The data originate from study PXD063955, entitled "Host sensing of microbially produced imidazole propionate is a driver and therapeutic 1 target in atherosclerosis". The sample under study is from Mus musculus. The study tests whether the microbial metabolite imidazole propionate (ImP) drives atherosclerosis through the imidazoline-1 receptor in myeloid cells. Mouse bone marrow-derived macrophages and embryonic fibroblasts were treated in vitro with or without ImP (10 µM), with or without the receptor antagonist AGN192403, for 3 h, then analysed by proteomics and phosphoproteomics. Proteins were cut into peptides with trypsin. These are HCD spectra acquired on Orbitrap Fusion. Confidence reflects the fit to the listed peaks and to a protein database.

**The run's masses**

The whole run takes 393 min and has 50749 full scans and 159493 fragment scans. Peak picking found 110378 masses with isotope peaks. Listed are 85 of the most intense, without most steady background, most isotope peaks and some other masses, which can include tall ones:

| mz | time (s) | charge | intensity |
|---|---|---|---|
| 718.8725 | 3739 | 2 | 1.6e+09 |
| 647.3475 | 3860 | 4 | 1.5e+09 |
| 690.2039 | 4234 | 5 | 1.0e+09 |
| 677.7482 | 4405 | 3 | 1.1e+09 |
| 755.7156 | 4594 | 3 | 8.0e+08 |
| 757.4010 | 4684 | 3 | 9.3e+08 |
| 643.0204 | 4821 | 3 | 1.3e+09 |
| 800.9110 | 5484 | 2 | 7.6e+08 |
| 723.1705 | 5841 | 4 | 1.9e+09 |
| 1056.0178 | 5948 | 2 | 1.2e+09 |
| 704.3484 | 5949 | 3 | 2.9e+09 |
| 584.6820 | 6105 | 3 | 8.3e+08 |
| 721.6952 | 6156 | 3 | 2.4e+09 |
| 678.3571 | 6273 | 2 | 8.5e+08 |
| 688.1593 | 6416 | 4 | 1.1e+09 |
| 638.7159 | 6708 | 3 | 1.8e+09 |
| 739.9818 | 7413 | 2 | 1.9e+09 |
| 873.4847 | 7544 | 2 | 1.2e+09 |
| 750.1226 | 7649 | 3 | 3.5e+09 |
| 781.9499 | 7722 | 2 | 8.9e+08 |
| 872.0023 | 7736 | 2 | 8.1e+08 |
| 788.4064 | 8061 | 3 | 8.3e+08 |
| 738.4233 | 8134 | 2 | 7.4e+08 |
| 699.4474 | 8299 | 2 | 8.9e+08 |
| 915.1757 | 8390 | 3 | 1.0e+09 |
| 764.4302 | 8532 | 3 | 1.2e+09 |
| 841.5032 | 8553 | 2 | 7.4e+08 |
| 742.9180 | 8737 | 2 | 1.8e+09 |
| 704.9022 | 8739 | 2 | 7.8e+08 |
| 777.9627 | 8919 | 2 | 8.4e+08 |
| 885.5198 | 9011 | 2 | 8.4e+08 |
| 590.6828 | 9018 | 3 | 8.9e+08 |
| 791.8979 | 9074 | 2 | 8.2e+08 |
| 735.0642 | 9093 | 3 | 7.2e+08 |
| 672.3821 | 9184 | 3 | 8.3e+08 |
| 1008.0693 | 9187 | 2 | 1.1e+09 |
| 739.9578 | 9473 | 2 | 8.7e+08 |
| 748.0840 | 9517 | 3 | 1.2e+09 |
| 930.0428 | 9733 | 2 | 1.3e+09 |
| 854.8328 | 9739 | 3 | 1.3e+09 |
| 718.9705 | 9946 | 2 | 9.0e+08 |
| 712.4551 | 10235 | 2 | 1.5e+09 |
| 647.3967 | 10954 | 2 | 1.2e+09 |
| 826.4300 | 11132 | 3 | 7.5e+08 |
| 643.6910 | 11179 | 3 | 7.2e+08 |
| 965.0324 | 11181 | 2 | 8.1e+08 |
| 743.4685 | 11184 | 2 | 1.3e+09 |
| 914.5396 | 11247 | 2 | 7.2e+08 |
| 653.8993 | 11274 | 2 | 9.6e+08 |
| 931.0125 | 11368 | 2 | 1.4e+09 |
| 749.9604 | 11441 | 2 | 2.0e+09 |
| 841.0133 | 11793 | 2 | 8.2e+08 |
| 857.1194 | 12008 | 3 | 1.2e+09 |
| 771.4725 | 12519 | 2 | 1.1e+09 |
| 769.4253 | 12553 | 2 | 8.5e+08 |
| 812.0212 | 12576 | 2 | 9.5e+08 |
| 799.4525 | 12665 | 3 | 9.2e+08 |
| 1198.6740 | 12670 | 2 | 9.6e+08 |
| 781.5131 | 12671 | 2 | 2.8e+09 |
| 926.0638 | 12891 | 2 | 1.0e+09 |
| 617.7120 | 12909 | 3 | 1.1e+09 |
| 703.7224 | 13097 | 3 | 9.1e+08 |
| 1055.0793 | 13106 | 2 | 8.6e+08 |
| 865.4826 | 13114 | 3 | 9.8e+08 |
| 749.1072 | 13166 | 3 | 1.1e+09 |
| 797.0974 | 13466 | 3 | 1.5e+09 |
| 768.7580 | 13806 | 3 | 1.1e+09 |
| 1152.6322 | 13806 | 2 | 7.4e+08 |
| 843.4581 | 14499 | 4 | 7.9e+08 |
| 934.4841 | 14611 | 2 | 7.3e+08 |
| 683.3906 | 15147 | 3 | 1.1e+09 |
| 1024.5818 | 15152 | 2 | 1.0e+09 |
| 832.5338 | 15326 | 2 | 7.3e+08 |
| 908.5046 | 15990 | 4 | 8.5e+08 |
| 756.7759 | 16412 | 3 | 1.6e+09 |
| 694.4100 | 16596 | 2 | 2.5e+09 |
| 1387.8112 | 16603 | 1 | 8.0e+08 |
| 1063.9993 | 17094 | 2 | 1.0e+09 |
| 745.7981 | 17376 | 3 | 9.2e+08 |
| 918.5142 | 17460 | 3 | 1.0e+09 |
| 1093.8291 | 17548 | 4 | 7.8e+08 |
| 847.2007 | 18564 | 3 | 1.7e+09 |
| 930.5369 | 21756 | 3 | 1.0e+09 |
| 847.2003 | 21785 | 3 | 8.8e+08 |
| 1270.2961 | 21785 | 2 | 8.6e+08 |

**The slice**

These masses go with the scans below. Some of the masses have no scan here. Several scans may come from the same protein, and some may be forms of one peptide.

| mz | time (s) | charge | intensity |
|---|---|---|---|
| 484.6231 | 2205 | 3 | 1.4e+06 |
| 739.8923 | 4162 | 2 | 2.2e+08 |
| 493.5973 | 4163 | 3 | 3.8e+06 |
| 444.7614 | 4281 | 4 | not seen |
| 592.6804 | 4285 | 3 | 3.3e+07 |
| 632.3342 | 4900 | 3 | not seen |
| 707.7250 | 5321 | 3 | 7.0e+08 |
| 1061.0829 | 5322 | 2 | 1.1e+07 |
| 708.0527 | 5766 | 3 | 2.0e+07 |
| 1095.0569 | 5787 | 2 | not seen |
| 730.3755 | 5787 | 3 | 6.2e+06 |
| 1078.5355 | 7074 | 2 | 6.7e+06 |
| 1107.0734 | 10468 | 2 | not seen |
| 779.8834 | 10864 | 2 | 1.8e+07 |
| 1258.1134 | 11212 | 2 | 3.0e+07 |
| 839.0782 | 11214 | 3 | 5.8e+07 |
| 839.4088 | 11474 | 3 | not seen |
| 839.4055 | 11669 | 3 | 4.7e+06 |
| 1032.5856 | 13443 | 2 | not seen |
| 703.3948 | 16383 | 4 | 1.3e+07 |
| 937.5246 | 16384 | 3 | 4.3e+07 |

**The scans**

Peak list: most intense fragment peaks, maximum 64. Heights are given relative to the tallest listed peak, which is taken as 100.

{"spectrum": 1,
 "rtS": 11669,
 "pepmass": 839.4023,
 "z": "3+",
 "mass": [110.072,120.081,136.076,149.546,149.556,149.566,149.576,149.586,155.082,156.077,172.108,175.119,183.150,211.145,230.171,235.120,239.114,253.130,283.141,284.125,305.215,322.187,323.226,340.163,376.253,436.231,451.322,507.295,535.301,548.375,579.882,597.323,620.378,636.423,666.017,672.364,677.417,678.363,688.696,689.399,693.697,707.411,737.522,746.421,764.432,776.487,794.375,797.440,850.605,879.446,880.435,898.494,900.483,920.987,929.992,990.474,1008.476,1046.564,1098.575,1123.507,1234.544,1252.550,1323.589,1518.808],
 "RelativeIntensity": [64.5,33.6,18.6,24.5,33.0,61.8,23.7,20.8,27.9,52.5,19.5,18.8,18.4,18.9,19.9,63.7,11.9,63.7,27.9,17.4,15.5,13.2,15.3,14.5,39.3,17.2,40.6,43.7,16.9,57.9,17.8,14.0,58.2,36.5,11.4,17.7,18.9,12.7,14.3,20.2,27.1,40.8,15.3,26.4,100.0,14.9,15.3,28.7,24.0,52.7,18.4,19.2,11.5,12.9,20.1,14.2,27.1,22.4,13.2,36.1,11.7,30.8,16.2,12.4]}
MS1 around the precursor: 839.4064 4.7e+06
Possible identities:
* (+304.21)-AMLSGPGQFAEN(+0.98)ETNEVNFR [99%]
Explained peaks: 120.081: immonium F | 175.119: y1 | 283.141: int. PGQ | 305.215: cleaved tag | 322.187: y2 | 340.163: int. GPGQ | 376.253: b1 | 436.231: y3 | 507.295: b2 | 535.301: y4 | 620.378: b3 | 689.399: b4-H2O | 707.411: b4 | 746.421: b5-H2O | 764.432: b5 | 990.474: y8-H2O | 1008.476: y8 | 1046.564: b8 | 1123.507: y9 | 1234.544: y10-H2O | 1252.550: y10 | 1323.589: y11

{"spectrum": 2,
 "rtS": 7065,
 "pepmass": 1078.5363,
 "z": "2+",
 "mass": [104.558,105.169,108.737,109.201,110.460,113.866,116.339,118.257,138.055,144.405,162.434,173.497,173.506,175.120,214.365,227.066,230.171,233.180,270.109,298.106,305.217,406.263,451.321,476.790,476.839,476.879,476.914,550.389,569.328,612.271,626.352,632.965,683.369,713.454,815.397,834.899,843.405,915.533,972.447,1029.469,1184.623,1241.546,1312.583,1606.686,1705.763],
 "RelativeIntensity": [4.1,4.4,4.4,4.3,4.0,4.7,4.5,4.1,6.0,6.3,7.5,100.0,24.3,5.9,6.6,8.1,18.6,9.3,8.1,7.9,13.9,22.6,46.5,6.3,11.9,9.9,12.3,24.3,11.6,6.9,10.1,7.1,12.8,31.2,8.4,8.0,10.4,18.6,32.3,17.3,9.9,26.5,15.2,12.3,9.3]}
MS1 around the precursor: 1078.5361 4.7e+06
Possible identities:
* (+304.21)-TYGGC(+57.02)EGPDAMYVK(+304.21) [99%]
Explained peaks: 270.109: int. GPD | 305.217: cleaved tag | 406.263: b1 | 451.321: y1 | 550.389: y2 | 569.328: b2 | 626.352: b3 | 683.369: b4 | 713.454: y3 | 843.405: b5 | 915.533: y5 | 972.447: b6 | 1029.469: b7 | 1184.623: y8 | 1241.546: b9 | 1312.583: b10 | 1606.686: b12 | 1705.763: b13

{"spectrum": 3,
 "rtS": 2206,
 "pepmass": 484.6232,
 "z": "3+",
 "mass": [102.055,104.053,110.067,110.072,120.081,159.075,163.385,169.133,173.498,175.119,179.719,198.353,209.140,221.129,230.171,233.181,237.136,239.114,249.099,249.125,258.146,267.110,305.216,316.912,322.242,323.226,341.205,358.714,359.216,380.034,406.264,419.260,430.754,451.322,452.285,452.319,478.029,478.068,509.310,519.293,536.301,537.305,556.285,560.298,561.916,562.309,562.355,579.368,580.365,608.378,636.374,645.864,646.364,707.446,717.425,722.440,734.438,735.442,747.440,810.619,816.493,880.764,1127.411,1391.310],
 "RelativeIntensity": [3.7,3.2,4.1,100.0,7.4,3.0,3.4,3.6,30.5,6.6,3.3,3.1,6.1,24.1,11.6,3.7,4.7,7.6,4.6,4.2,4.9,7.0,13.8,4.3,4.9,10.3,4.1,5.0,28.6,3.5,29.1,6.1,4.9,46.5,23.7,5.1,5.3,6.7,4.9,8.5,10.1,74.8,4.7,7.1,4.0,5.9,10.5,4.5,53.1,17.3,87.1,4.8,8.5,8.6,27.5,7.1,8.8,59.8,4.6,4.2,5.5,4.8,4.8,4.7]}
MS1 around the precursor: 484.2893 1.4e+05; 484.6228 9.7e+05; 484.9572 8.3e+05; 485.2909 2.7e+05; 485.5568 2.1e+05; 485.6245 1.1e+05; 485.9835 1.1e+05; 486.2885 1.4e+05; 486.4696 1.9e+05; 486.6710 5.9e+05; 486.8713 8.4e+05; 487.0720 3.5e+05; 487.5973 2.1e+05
Possible identities:
* (+304.21)-TMVVHEK(+304.21) [99%]
Explained peaks: 102.055: immonium E | 104.053: immonium M | 110.072: immonium H | 209.140: int. VH-CO | 237.136: int. VH | 239.114: int. HE-CO | 249.099: int. HE-H2O | 267.110: int. HE | 305.216: cleaved tag | 359.216: y3^2+ | 406.264: b1 | 451.322: y1 | 509.310: a2 | 519.293: b2-H2O | 537.305: b2 | 562.355: y2-H2O | 580.365: y2 | 608.378: a3 | 636.374: b3 | 707.446: a4 | 717.425: y3 | 735.442: b4 | 816.493: y4

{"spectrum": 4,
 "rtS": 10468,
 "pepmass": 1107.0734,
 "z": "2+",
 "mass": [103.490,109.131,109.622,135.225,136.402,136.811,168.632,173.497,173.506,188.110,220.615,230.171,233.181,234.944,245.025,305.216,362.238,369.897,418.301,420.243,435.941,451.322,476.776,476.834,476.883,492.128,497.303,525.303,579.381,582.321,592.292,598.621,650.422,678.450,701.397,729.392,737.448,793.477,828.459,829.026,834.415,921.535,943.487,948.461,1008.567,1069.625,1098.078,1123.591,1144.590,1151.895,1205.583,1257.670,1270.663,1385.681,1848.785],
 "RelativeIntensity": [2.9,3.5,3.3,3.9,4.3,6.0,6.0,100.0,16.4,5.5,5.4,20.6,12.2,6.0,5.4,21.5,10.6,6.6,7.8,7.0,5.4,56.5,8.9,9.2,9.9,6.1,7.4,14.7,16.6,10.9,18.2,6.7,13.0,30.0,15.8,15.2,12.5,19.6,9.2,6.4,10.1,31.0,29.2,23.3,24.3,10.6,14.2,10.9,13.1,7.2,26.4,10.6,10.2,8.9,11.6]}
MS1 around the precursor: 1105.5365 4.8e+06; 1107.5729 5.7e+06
Possible identities:
* (+304.21)-GYGFVDFDSPSSAQK(+304.21) [99%]
Explained peaks: 305.216: cleaved tag | 362.238: b1 | 451.322: y1 | 497.303: a2 | 525.303: b2 | 579.381: y2 | 582.321: b3 | 650.422: y3 | 701.397: a4 | 729.392: b4 | 737.448: y4 | 828.459: b5 | 921.535: y6 | 943.487: b6 | 1008.567: y7 | 1098.078: parent-H2O^2+ | 1123.591: y8 | 1205.583: b8 | 1270.663: y9 | 1385.681: y10

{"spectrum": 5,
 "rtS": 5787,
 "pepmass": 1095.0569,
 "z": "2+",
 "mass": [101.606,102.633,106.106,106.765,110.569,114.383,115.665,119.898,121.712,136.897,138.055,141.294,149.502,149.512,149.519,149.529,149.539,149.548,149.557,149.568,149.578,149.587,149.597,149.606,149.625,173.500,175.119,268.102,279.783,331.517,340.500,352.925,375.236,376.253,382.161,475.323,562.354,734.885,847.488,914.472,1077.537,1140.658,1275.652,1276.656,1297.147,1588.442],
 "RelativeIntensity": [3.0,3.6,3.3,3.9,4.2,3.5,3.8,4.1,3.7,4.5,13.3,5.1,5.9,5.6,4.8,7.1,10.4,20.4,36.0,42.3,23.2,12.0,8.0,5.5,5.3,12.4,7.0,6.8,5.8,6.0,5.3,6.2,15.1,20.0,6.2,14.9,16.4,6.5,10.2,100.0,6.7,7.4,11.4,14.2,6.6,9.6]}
Possible identities:
* (+304.21)-AVSVGEAGGAGDPGAAAGDSLR [90%]
Explained peaks: 175.119: y1 | 375.236: y3 | 376.253: b1 | 475.323: b2 | 562.354: b3 | 847.488: b6 | 914.472: y10 | 1275.652: b12 | 1276.656: b12 isotope

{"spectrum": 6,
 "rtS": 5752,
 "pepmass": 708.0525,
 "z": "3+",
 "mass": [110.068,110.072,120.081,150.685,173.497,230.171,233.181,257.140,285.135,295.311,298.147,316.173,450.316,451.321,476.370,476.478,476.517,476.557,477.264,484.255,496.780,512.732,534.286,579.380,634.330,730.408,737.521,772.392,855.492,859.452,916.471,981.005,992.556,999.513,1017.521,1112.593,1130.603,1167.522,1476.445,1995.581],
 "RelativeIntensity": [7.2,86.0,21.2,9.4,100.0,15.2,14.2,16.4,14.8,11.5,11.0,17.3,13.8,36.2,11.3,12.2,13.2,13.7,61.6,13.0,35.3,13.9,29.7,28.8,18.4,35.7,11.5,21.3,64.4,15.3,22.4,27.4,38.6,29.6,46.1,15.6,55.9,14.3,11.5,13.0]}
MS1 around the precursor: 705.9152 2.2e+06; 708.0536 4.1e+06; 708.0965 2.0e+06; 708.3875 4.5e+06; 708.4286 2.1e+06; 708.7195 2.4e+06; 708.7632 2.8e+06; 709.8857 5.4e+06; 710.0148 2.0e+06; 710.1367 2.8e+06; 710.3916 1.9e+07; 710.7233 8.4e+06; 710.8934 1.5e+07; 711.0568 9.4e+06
Possible identities:
* (+304.21)-GDGPVQ(+0.98)GTIHFEQK(+304.21) [99%]
Explained peaks: 110.072: immonium H | 120.081: immonium F | 257.140: int. HF-CO | 285.135: int. HF | 451.321: y1 | 477.264: b2 | 496.780: y5^2+ | 534.286: b3 | 579.380: y2 | 634.330: b10^2+ | 730.408: b5 | 772.392: b12^2+ | 855.492: y4 | 859.452: b6 | 916.471: b7 | 992.556: y5 | 999.513: b8-H2O | 1017.521: b8 | 1112.593: b9-H2O | 1130.603: b9

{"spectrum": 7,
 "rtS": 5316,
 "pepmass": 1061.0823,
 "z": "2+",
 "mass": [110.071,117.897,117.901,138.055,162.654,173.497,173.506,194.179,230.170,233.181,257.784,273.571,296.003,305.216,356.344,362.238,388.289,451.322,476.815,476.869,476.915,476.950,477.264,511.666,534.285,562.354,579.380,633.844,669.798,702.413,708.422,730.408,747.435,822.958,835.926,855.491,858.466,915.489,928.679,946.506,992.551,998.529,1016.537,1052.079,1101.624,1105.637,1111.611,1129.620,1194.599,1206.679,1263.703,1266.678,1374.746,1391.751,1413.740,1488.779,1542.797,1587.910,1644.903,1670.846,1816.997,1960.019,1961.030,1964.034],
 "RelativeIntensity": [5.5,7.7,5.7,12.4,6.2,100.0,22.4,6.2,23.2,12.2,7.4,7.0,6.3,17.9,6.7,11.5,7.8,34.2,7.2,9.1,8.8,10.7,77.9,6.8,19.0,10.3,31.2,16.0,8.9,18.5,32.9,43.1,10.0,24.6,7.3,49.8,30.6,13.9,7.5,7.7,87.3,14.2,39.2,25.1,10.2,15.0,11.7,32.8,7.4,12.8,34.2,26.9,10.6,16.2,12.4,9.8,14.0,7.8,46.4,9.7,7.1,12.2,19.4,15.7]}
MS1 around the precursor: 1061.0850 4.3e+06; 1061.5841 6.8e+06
Compared with scan 6, the neutral mass is about 0.99 Da lighter. Shared peaks include that scan's b2, b3, b5, y1, y2, y4 and y5. Shifted by that mass, divided by the ion's charge: that scan's b6 to 858.466, b7 to 915.489, b8 to 1016.537, b9 to 1129.620, b10^2+ to 633.844.
Possible identities:
* (+304.21)-GDGPVQGTIHFEQK(+304.21) [99%]
Explained peaks: 110.071: immonium H | 305.216: cleaved tag | 362.238: b1 | 451.322: y1 | 477.264: b2 | 534.285: b3 | 562.354: y2-NH3 | 579.380: y2 | 633.844: b10^2+ | 702.413: a5 | 708.422: y3 | 730.408: b5 | 822.958: y12^2+ | 835.926: b13^2+ | 855.491: y4 | 858.466: b6 | 915.489: b7 | 992.551: y5 | 998.529: b8-H2O | 1016.537: b8 | 1052.079: parent-H2O^2+ | 1101.624: a9 | 1105.637: y6 | 1111.611: b9-H2O | 1129.620: b9 | 1206.679: y7 | 1263.703: y8 | 1266.678: b10 | 1374.746: y9-NH3 | 1391.751: y9 | 1413.740: b11 | 1542.797: b12 | 1644.903: y12 | 1670.846: b13

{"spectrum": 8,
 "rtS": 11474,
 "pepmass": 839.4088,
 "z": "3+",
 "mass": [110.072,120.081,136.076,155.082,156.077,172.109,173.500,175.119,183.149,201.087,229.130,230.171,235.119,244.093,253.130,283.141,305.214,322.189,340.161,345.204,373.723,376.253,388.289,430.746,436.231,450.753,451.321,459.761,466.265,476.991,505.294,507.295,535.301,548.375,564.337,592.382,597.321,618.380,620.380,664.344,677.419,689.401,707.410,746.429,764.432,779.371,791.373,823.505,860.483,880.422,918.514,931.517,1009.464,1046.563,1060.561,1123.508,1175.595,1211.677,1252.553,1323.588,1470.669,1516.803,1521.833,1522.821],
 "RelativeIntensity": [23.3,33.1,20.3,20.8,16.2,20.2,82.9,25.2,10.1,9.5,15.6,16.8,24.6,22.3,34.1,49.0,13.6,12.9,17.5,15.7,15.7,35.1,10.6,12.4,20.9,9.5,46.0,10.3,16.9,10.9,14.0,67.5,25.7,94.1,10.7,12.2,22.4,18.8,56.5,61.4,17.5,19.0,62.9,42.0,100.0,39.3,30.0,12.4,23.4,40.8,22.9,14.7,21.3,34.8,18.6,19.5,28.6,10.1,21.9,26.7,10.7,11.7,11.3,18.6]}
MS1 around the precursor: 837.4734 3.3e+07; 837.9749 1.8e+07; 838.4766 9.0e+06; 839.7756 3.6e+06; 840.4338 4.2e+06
Same precursor as scan 1, but 3 min earlier. A modification may sit on another residue here, which would move the fragments between the two sites. The peaks in common include scan 1's b8, y1, y2, y3, y4, y9, y10 and y11.
Possible identities:
* (+304.21)-AMLSGPGQFAENETN(+0.98)EVNFR [99%]
Explained peaks: 120.081: immonium F | 155.082: int. GP | 175.119: y1 | 201.087: int. AE | 244.093: int. EN | 283.141: int. PGQ | 305.214: cleaved tag | 322.189: y2 | 340.161: int. GPGQ | 376.253: b1 | 436.231: y3 | 507.295: b2 | 535.301: y4 | 592.382: a3 | 620.380: b3 | 664.344: y5 | 689.401: b4-H2O | 707.410: b4 | 746.429: b5-H2O | 764.432: b5 | 779.371: y6 | 880.422: y7 | 918.514: b7 | 1009.464: y8 | 1046.563: b8 | 1123.508: y9 | 1252.553: y10 | 1323.588: y11 | 1470.669: y12

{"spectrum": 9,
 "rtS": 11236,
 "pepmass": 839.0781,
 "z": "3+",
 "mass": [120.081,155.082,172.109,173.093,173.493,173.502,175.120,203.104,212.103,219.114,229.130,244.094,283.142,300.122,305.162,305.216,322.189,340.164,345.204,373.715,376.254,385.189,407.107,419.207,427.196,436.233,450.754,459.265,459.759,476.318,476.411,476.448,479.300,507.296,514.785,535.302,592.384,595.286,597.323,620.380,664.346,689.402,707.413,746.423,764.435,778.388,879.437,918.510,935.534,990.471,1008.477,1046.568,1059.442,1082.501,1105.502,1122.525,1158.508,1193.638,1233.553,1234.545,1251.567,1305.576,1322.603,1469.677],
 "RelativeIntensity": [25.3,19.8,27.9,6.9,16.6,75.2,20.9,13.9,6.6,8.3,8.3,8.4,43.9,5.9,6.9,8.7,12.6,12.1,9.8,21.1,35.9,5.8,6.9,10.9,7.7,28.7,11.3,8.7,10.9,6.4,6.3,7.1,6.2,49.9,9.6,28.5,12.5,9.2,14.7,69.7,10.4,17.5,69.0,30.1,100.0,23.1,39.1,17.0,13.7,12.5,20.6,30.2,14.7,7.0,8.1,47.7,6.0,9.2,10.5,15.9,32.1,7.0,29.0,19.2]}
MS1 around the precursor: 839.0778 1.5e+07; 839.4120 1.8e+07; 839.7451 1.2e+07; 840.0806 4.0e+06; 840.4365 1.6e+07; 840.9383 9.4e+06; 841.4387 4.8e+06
Against scan 1, this peptide measures about 0.97 Da lighter. The peaks in common include scan 1's b4, b5, b8, y1, y2, y3, y4 and y8. Moved by the same mass: that scan's y9 to 1122.525, y10 to 1251.567, y11 to 1322.603.
Possible identities:
* (+304.21)-AMLSGPGQFAENETNEVNFR [99%]
Explained peaks: 120.081: immonium F | 155.082: int. GP | 175.120: y1 | 212.103: int. GPG | 219.114: int. FA | 244.094: int. EN | 283.142: int. PGQ | 305.162: y2-NH3 | 305.216: cleaved tag | 322.189: y2 | 340.164: int. GPGQ | 376.254: b1 | 419.207: y3-NH3 | 436.233: y3 | 479.300: a2 | 507.296: b2 | 535.302: y4 | 592.384: a3 | 620.380: b3 | 664.346: y5 | 689.402: b4-H2O | 707.413: b4 | 746.423: b5-H2O | 764.435: b5 | 778.388: y6 | 879.437: y7 | 918.510: b7 | 990.471: y8-H2O | 1008.477: y8 | 1046.568: b8 | 1105.502: y9-NH3 | 1122.525: y9 | 1193.638: b9 | 1233.553: y10-H2O | 1234.545: y10-NH3 | 1251.567: y10 | 1305.576: y11-NH3 | 1322.603: y11 | 1469.677: y12

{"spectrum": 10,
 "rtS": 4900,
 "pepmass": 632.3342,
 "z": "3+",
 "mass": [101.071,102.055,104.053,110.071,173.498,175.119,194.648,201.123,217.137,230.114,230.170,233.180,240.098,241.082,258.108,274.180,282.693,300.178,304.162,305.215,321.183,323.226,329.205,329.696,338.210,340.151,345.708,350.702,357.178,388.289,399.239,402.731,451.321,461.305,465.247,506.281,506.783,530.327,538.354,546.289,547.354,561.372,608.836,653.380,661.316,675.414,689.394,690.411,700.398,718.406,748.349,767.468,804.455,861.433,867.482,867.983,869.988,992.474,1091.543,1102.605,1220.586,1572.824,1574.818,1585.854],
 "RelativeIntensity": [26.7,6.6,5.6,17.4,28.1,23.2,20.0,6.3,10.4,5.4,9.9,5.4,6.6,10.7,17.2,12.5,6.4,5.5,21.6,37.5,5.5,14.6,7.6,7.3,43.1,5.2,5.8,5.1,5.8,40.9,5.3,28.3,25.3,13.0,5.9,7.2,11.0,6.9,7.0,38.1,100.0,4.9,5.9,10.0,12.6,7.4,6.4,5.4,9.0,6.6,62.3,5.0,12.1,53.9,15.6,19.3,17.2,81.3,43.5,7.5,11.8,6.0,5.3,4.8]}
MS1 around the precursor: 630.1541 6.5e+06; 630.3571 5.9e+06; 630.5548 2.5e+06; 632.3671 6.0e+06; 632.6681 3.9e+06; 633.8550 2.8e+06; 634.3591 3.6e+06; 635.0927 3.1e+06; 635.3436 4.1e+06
Possible identities:
* (+304.21)-ETPC(+57.02)WIEIHLHR [30%]
Explained peaks: 102.055: immonium E | 110.071: immonium H | 175.119: y1 | 305.215: cleaved tag | 329.696: y5-NH3^2+ | 338.210: y5^2+ | 402.731: y6^2+ | 675.414: y5 | 804.455: y6 | 1091.543: b6 | 1220.586: b7

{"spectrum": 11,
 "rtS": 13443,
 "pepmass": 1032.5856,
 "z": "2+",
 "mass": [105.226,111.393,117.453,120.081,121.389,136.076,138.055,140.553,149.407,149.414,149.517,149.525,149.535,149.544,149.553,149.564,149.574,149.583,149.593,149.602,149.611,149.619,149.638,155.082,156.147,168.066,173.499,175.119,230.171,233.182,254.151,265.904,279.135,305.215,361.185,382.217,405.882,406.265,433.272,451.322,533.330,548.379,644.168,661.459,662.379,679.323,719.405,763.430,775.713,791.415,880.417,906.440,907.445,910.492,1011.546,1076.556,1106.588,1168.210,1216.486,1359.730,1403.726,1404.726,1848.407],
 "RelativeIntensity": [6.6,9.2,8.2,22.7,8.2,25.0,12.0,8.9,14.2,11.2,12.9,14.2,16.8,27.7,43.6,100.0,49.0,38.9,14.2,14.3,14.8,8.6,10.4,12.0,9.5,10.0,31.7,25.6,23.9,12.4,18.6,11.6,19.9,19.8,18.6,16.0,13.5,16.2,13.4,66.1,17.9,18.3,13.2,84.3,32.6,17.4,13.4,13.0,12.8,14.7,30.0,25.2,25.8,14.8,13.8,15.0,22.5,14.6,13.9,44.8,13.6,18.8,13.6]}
Possible identities:
* (+304.21)-EVEEN(+0.98)GIVLDPLK(+304.21) [99%]
Explained peaks: 305.215: cleaved tag | 406.265: a1 | 451.322: y1 | 533.330: b2 | 661.459: y3 | 662.379: b3 | 791.415: b4 | 906.440: b5 | 907.445: b5 isotope | 1076.556: b7 | 1403.726: b10 | 1404.726: b10 isotope

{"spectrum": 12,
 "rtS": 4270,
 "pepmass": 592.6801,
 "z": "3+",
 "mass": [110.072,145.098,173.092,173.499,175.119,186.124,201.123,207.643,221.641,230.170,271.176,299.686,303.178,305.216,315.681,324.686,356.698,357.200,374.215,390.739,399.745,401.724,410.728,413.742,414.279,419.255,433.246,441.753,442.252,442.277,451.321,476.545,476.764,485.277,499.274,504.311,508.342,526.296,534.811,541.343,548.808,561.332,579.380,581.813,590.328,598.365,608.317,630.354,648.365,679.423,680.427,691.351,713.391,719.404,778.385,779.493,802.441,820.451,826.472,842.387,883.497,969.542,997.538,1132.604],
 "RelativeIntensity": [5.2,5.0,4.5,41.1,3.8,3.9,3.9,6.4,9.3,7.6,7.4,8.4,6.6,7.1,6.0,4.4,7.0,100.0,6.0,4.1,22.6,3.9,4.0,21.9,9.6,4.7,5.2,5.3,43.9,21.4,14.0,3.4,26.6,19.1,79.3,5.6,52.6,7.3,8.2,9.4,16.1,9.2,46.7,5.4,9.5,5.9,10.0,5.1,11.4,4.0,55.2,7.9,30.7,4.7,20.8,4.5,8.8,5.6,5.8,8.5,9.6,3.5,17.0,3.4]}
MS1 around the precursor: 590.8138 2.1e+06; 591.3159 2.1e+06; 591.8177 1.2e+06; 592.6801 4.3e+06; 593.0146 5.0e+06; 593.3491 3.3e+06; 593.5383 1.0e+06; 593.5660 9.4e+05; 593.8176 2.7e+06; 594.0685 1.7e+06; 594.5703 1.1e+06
Possible identities:
* (+304.21)-HVGDLGNVTAGK(+304.21) [99%]
Explained peaks: 110.072: immonium H | 145.098: int. TA-CO | 173.092: int. TA | 201.123: int. VT | 221.641: b1^2+ | 271.176: b2^2+ | 299.686: b3^2+ | 305.216: cleaved tag | 357.200: b4^2+ | 413.742: b5^2+ | 414.279: a1 | 433.246: b6-H2O^2+ | 442.252: b6^2+ | 442.277: b1 | 451.321: y1 | 499.274: b7^2+ | 508.342: y2 | 541.343: b2 | 548.808: b8^2+ | 579.380: y3 | 590.328: b9-H2O^2+ | 598.365: b3 | 680.427: y4 | 713.391: b4 | 779.493: y5 | 826.472: b5 | 883.497: b6 | 969.542: a7 | 997.538: b7

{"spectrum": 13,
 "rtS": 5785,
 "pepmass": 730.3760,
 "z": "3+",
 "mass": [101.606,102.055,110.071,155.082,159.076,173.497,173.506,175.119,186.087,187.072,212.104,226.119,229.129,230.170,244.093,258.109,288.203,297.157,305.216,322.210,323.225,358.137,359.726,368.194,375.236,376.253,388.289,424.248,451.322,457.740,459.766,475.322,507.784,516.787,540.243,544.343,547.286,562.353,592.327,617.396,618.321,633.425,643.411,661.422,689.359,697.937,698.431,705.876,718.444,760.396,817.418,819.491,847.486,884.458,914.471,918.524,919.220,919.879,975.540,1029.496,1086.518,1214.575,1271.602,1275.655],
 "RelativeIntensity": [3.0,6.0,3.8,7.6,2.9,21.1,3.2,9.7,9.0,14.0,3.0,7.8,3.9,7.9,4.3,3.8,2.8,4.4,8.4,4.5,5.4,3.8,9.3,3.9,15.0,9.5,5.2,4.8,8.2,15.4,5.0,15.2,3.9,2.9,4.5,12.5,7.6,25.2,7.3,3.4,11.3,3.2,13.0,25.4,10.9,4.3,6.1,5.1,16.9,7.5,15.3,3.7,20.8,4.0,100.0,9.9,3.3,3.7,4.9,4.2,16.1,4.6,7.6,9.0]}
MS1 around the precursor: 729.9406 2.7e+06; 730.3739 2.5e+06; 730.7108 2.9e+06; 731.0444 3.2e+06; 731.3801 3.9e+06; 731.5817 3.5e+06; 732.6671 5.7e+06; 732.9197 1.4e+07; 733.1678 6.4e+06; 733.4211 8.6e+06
The same neutral mass as scan 5, in a different charge state and at about the same time. Recurring here: scan 5's b1, b2, b3, b6, b12, y1, y3 and y10.
Possible identities:
* (+304.21)-AVSVGEAGGAGDPGAAAGDSLR [99%]
Explained peaks: 102.055: immonium E | 155.082: int. PG | 159.076: int. GE-CO | 175.119: y1 | 186.087: int. AGG | 187.072: int. GE | 226.119: int. PGA | 244.093: int. AGD | 258.109: int. GEA | 288.203: y2 | 297.157: int. PGAA | 305.216: cleaved tag | 368.194: int. PGAAA | 375.236: y3 | 376.253: b1 | 457.740: y10^2+ | 475.322: b2 | 544.343: b3-H2O | 547.286: y5 | 562.353: b3 | 618.321: y6 | 633.425: a4 | 643.411: b4-H2O | 661.422: b4 | 689.359: y7 | 718.444: b5 | 760.396: y8 | 817.418: y9 | 819.491: a6 | 847.486: b6 | 914.471: y10 | 918.524: b7 | 975.540: b8 | 1029.496: y11 | 1086.518: y12 | 1214.575: y14 | 1271.602: y15 | 1275.655: b12

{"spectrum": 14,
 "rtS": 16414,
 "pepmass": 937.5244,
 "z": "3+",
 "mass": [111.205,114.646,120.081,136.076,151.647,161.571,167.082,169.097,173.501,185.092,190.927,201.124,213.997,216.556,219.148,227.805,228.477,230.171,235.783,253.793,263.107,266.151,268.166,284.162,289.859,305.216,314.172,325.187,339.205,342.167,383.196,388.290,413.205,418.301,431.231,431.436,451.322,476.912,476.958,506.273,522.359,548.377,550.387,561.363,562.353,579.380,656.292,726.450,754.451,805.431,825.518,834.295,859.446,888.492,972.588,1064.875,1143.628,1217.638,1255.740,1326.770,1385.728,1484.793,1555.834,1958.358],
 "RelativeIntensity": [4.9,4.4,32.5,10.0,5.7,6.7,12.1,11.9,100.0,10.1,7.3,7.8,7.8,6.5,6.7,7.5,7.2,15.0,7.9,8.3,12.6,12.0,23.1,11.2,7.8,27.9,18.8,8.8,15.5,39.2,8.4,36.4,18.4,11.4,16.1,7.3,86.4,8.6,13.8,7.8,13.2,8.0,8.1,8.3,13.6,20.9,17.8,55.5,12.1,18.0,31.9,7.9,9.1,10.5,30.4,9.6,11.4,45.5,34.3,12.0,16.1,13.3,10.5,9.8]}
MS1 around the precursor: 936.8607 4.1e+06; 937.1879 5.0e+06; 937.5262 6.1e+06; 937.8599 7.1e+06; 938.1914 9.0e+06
Possible identities:
* (+42.01)-ADLANEEK(+304.21)PAVAPSVFVFQK(+304.21) [99%]
Explained peaks: 120.081: immonium F | 167.082: int. PS-H2O | 169.097: int. PA | 185.092: int. PS | 266.151: int. PSV-H2O | 268.166: int. PAV | 284.162: int. PSV | 305.216: cleaved tag | 314.172: a3 | 339.205: int. PAVA | 342.167: b3 | 413.205: b4 | 431.231: int. PSVF | 451.322: y1 | 562.353: y2-NH3 | 579.380: y2 | 656.292: b6 | 726.450: y3 | 825.518: y4 | 972.588: y5 | 1217.638: b8 | 1255.740: y8 | 1326.770: y9 | 1385.728: b10 | 1484.793: b11 | 1555.834: b12

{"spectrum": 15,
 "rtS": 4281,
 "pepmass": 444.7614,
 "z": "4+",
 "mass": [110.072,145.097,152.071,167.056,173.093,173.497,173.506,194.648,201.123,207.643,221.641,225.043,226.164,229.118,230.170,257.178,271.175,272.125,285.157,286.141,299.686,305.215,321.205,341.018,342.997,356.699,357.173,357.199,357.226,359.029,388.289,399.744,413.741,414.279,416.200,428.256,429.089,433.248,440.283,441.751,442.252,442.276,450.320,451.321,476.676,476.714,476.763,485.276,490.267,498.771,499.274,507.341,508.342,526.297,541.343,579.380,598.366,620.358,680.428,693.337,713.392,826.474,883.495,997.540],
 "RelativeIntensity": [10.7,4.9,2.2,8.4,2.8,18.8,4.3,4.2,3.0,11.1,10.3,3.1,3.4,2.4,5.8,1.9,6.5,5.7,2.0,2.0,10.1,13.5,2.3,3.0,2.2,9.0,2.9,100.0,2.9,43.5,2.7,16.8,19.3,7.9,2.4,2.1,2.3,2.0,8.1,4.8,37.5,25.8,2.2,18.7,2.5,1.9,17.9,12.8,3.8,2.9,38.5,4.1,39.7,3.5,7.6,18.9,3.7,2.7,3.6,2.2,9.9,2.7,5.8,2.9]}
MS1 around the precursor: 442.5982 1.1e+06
The same neutral mass as scan 12, at another charge and at about the same time. Recurring here: scan 12's b6, b6^2+, b7, b7^2+, y1, y2, y3 and y4.
Possible identities:
* (+304.21)-HVGDLGNVTAGK(+304.21) [99%]
Explained peaks: 110.072: immonium H | 145.097: int. TA-CO | 173.093: int. TA | 201.123: int. VT | 221.641: b1^2+ | 226.164: y1^2+ | 229.118: int. DL | 271.175: b2^2+ | 272.125: int. VGD | 285.157: int. LGN | 286.141: int. GDL | 299.686: b3^2+ | 305.215: cleaved tag | 357.199: b4^2+ | 413.741: b5^2+ | 414.279: a1 | 433.248: b6-H2O^2+ | 442.252: b6^2+ | 442.276: b1 | 451.321: y1 | 490.267: b7-H2O^2+ | 499.274: b7^2+ | 508.342: y2 | 541.343: b2 | 579.380: y3 | 598.366: b3 | 680.428: y4 | 713.392: b4 | 826.474: b5 | 883.495: b6 | 997.540: b7

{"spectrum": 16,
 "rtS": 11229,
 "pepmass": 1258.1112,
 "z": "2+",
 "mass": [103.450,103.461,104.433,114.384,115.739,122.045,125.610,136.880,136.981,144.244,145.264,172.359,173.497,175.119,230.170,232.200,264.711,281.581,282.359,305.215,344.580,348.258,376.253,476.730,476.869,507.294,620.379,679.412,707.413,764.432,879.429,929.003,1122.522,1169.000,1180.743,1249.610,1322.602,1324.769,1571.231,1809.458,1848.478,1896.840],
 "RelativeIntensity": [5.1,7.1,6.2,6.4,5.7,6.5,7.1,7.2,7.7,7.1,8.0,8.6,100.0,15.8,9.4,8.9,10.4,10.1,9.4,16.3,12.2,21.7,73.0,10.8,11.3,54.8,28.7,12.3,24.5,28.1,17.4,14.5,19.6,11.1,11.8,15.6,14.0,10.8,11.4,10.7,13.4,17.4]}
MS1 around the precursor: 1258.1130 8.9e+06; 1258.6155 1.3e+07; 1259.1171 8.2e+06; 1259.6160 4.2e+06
Same neutral mass as scan 9, at another charge and at about the same time. The peaks in common include that scan's b2, b3, b4, b5, y1, y7, y9 and y11.
Possible identities:
* (+304.21)-AMLSGPGQFAENETNEVNFR [90%]
Explained peaks: 175.119: y1 | 305.215: cleaved tag | 348.258: a1 | 376.253: b1 | 507.294: b2 | 620.379: b3 | 679.412: a4 | 707.413: b4 | 764.432: b5 | 879.429: y7 | 1122.522: y9 | 1249.610: parent-NH3^2+ | 1322.602: y11

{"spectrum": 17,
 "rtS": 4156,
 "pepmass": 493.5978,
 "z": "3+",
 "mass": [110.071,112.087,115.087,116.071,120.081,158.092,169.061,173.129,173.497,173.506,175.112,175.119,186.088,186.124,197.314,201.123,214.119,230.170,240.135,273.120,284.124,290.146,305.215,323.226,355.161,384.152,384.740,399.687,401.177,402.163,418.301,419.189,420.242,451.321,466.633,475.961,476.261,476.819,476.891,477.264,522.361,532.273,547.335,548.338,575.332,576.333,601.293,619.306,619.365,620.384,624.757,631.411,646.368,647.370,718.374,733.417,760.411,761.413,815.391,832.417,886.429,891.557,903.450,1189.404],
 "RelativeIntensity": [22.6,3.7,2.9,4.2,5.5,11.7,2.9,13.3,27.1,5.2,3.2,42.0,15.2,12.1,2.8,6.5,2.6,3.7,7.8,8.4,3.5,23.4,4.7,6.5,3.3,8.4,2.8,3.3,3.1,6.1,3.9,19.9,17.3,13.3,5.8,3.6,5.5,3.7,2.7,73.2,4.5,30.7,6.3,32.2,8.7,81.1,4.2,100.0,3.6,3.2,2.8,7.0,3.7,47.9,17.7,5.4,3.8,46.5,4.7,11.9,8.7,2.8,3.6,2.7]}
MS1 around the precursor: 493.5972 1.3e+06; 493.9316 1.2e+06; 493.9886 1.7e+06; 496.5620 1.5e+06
Possible identities:
* (+304.21)-DGVANVSIEDR [99%]
Explained peaks: 112.087: immonium R-NH3 | 158.092: y1-NH3 | 173.129: int. SI-CO | 175.119: y1 | 186.088: int. AN | 186.124: int. NV-CO | 201.123: int. SI | 214.119: int. NV | 273.120: y2-NH3 | 290.146: y2 | 305.215: cleaved tag | 401.177: y3-H2O | 402.163: y3-NH3 | 419.189: y3 | 420.242: b1 | 477.264: b2 | 532.273: y4 | 548.338: a3 | 576.333: b3 | 601.293: y5-H2O | 619.306: y5 | 647.370: b4 | 718.374: y6 | 733.417: a5 | 761.413: b5 | 815.391: y7-NH3 | 832.417: y7 | 886.429: y8-NH3 | 903.450: y8

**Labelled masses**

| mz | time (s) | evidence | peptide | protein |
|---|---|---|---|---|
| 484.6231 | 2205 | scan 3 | (+304.21)-TMVVHEK(+304.21) | Sod1 |
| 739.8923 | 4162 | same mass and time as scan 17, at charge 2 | (+304.21)-DGVANVSIEDR | Sod1 |
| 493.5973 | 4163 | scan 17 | (+304.21)-DGVANVSIEDR | Sod1 |
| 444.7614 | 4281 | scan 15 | (+304.21)-HVGDLGNVTAGK(+304.21) | Sod1 |
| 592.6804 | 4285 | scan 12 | (+304.21)-HVGDLGNVTAGK(+304.21) | Sod1 |
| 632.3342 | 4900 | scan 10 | (+304.21)-ETPC(+57.02)WIEIHLHR (only a guess) | Smad4, if the peptide is right |
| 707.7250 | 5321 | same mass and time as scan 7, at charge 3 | (+304.21)-GDGPVQGTIHFEQK(+304.21) | Sod1 |
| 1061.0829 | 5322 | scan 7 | (+304.21)-GDGPVQGTIHFEQK(+304.21) | Sod1 |
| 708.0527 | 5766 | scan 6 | (+304.21)-GDGPVQ(+0.98)GTIHFEQK(+304.21) | Sod1 |
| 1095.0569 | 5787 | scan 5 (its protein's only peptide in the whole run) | (+304.21)-AVSVGEAGGAGDPGAAAGDSLR | Smg8 (rests on one peptide) |
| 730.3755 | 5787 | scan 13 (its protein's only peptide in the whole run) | (+304.21)-AVSVGEAGGAGDPGAAAGDSLR | Smg8 (rests on one peptide) |
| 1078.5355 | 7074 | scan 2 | (+304.21)-TYGGC(+57.02)EGPDAMYVK(+304.21) | Eloc |
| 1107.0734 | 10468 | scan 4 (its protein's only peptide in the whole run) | (+304.21)-GYGFVDFDSPSSAQK(+304.21) | Rbms2 (rests on one peptide) |
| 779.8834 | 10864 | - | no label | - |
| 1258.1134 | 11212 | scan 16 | (+304.21)-AMLSGPGQFAENETNEVNFR | Eloc |
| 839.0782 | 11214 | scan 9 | (+304.21)-AMLSGPGQFAENETNEVNFR | Eloc |
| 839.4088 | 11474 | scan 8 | (+304.21)-AMLSGPGQFAENETN(+0.98)EVNFR | Eloc |
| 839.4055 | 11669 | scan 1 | (+304.21)-AMLSGPGQFAEN(+0.98)ETNEVNFR | Eloc |
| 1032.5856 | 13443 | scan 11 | (+304.21)-EVEEN(+0.98)GIVLDPLK(+304.21) | Cert1 |
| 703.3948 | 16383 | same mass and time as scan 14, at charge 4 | (+42.01)-ADLANEEK(+304.21)PAVAPSVFVFQK(+304.21) | Ranbp3 |
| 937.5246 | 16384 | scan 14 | (+42.01)-ADLANEEK(+304.21)PAVAPSVFVFQK(+304.21) | Ranbp3 |

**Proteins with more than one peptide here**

- Scans 1, 2, 8, 9 and 16: 2 peptides of Elongin-C (Eloc, P83940). These scans cover residues 7-20 and 44-63 of its 112 residues.
- Scans 3, 6, 7, 12, 15 and 17: 4 peptides of Superoxide dismutase [Cu-Zn] (Sod1, P08228). These scans cover residues 11-24, 81-103 and 117-123 of its 154 residues.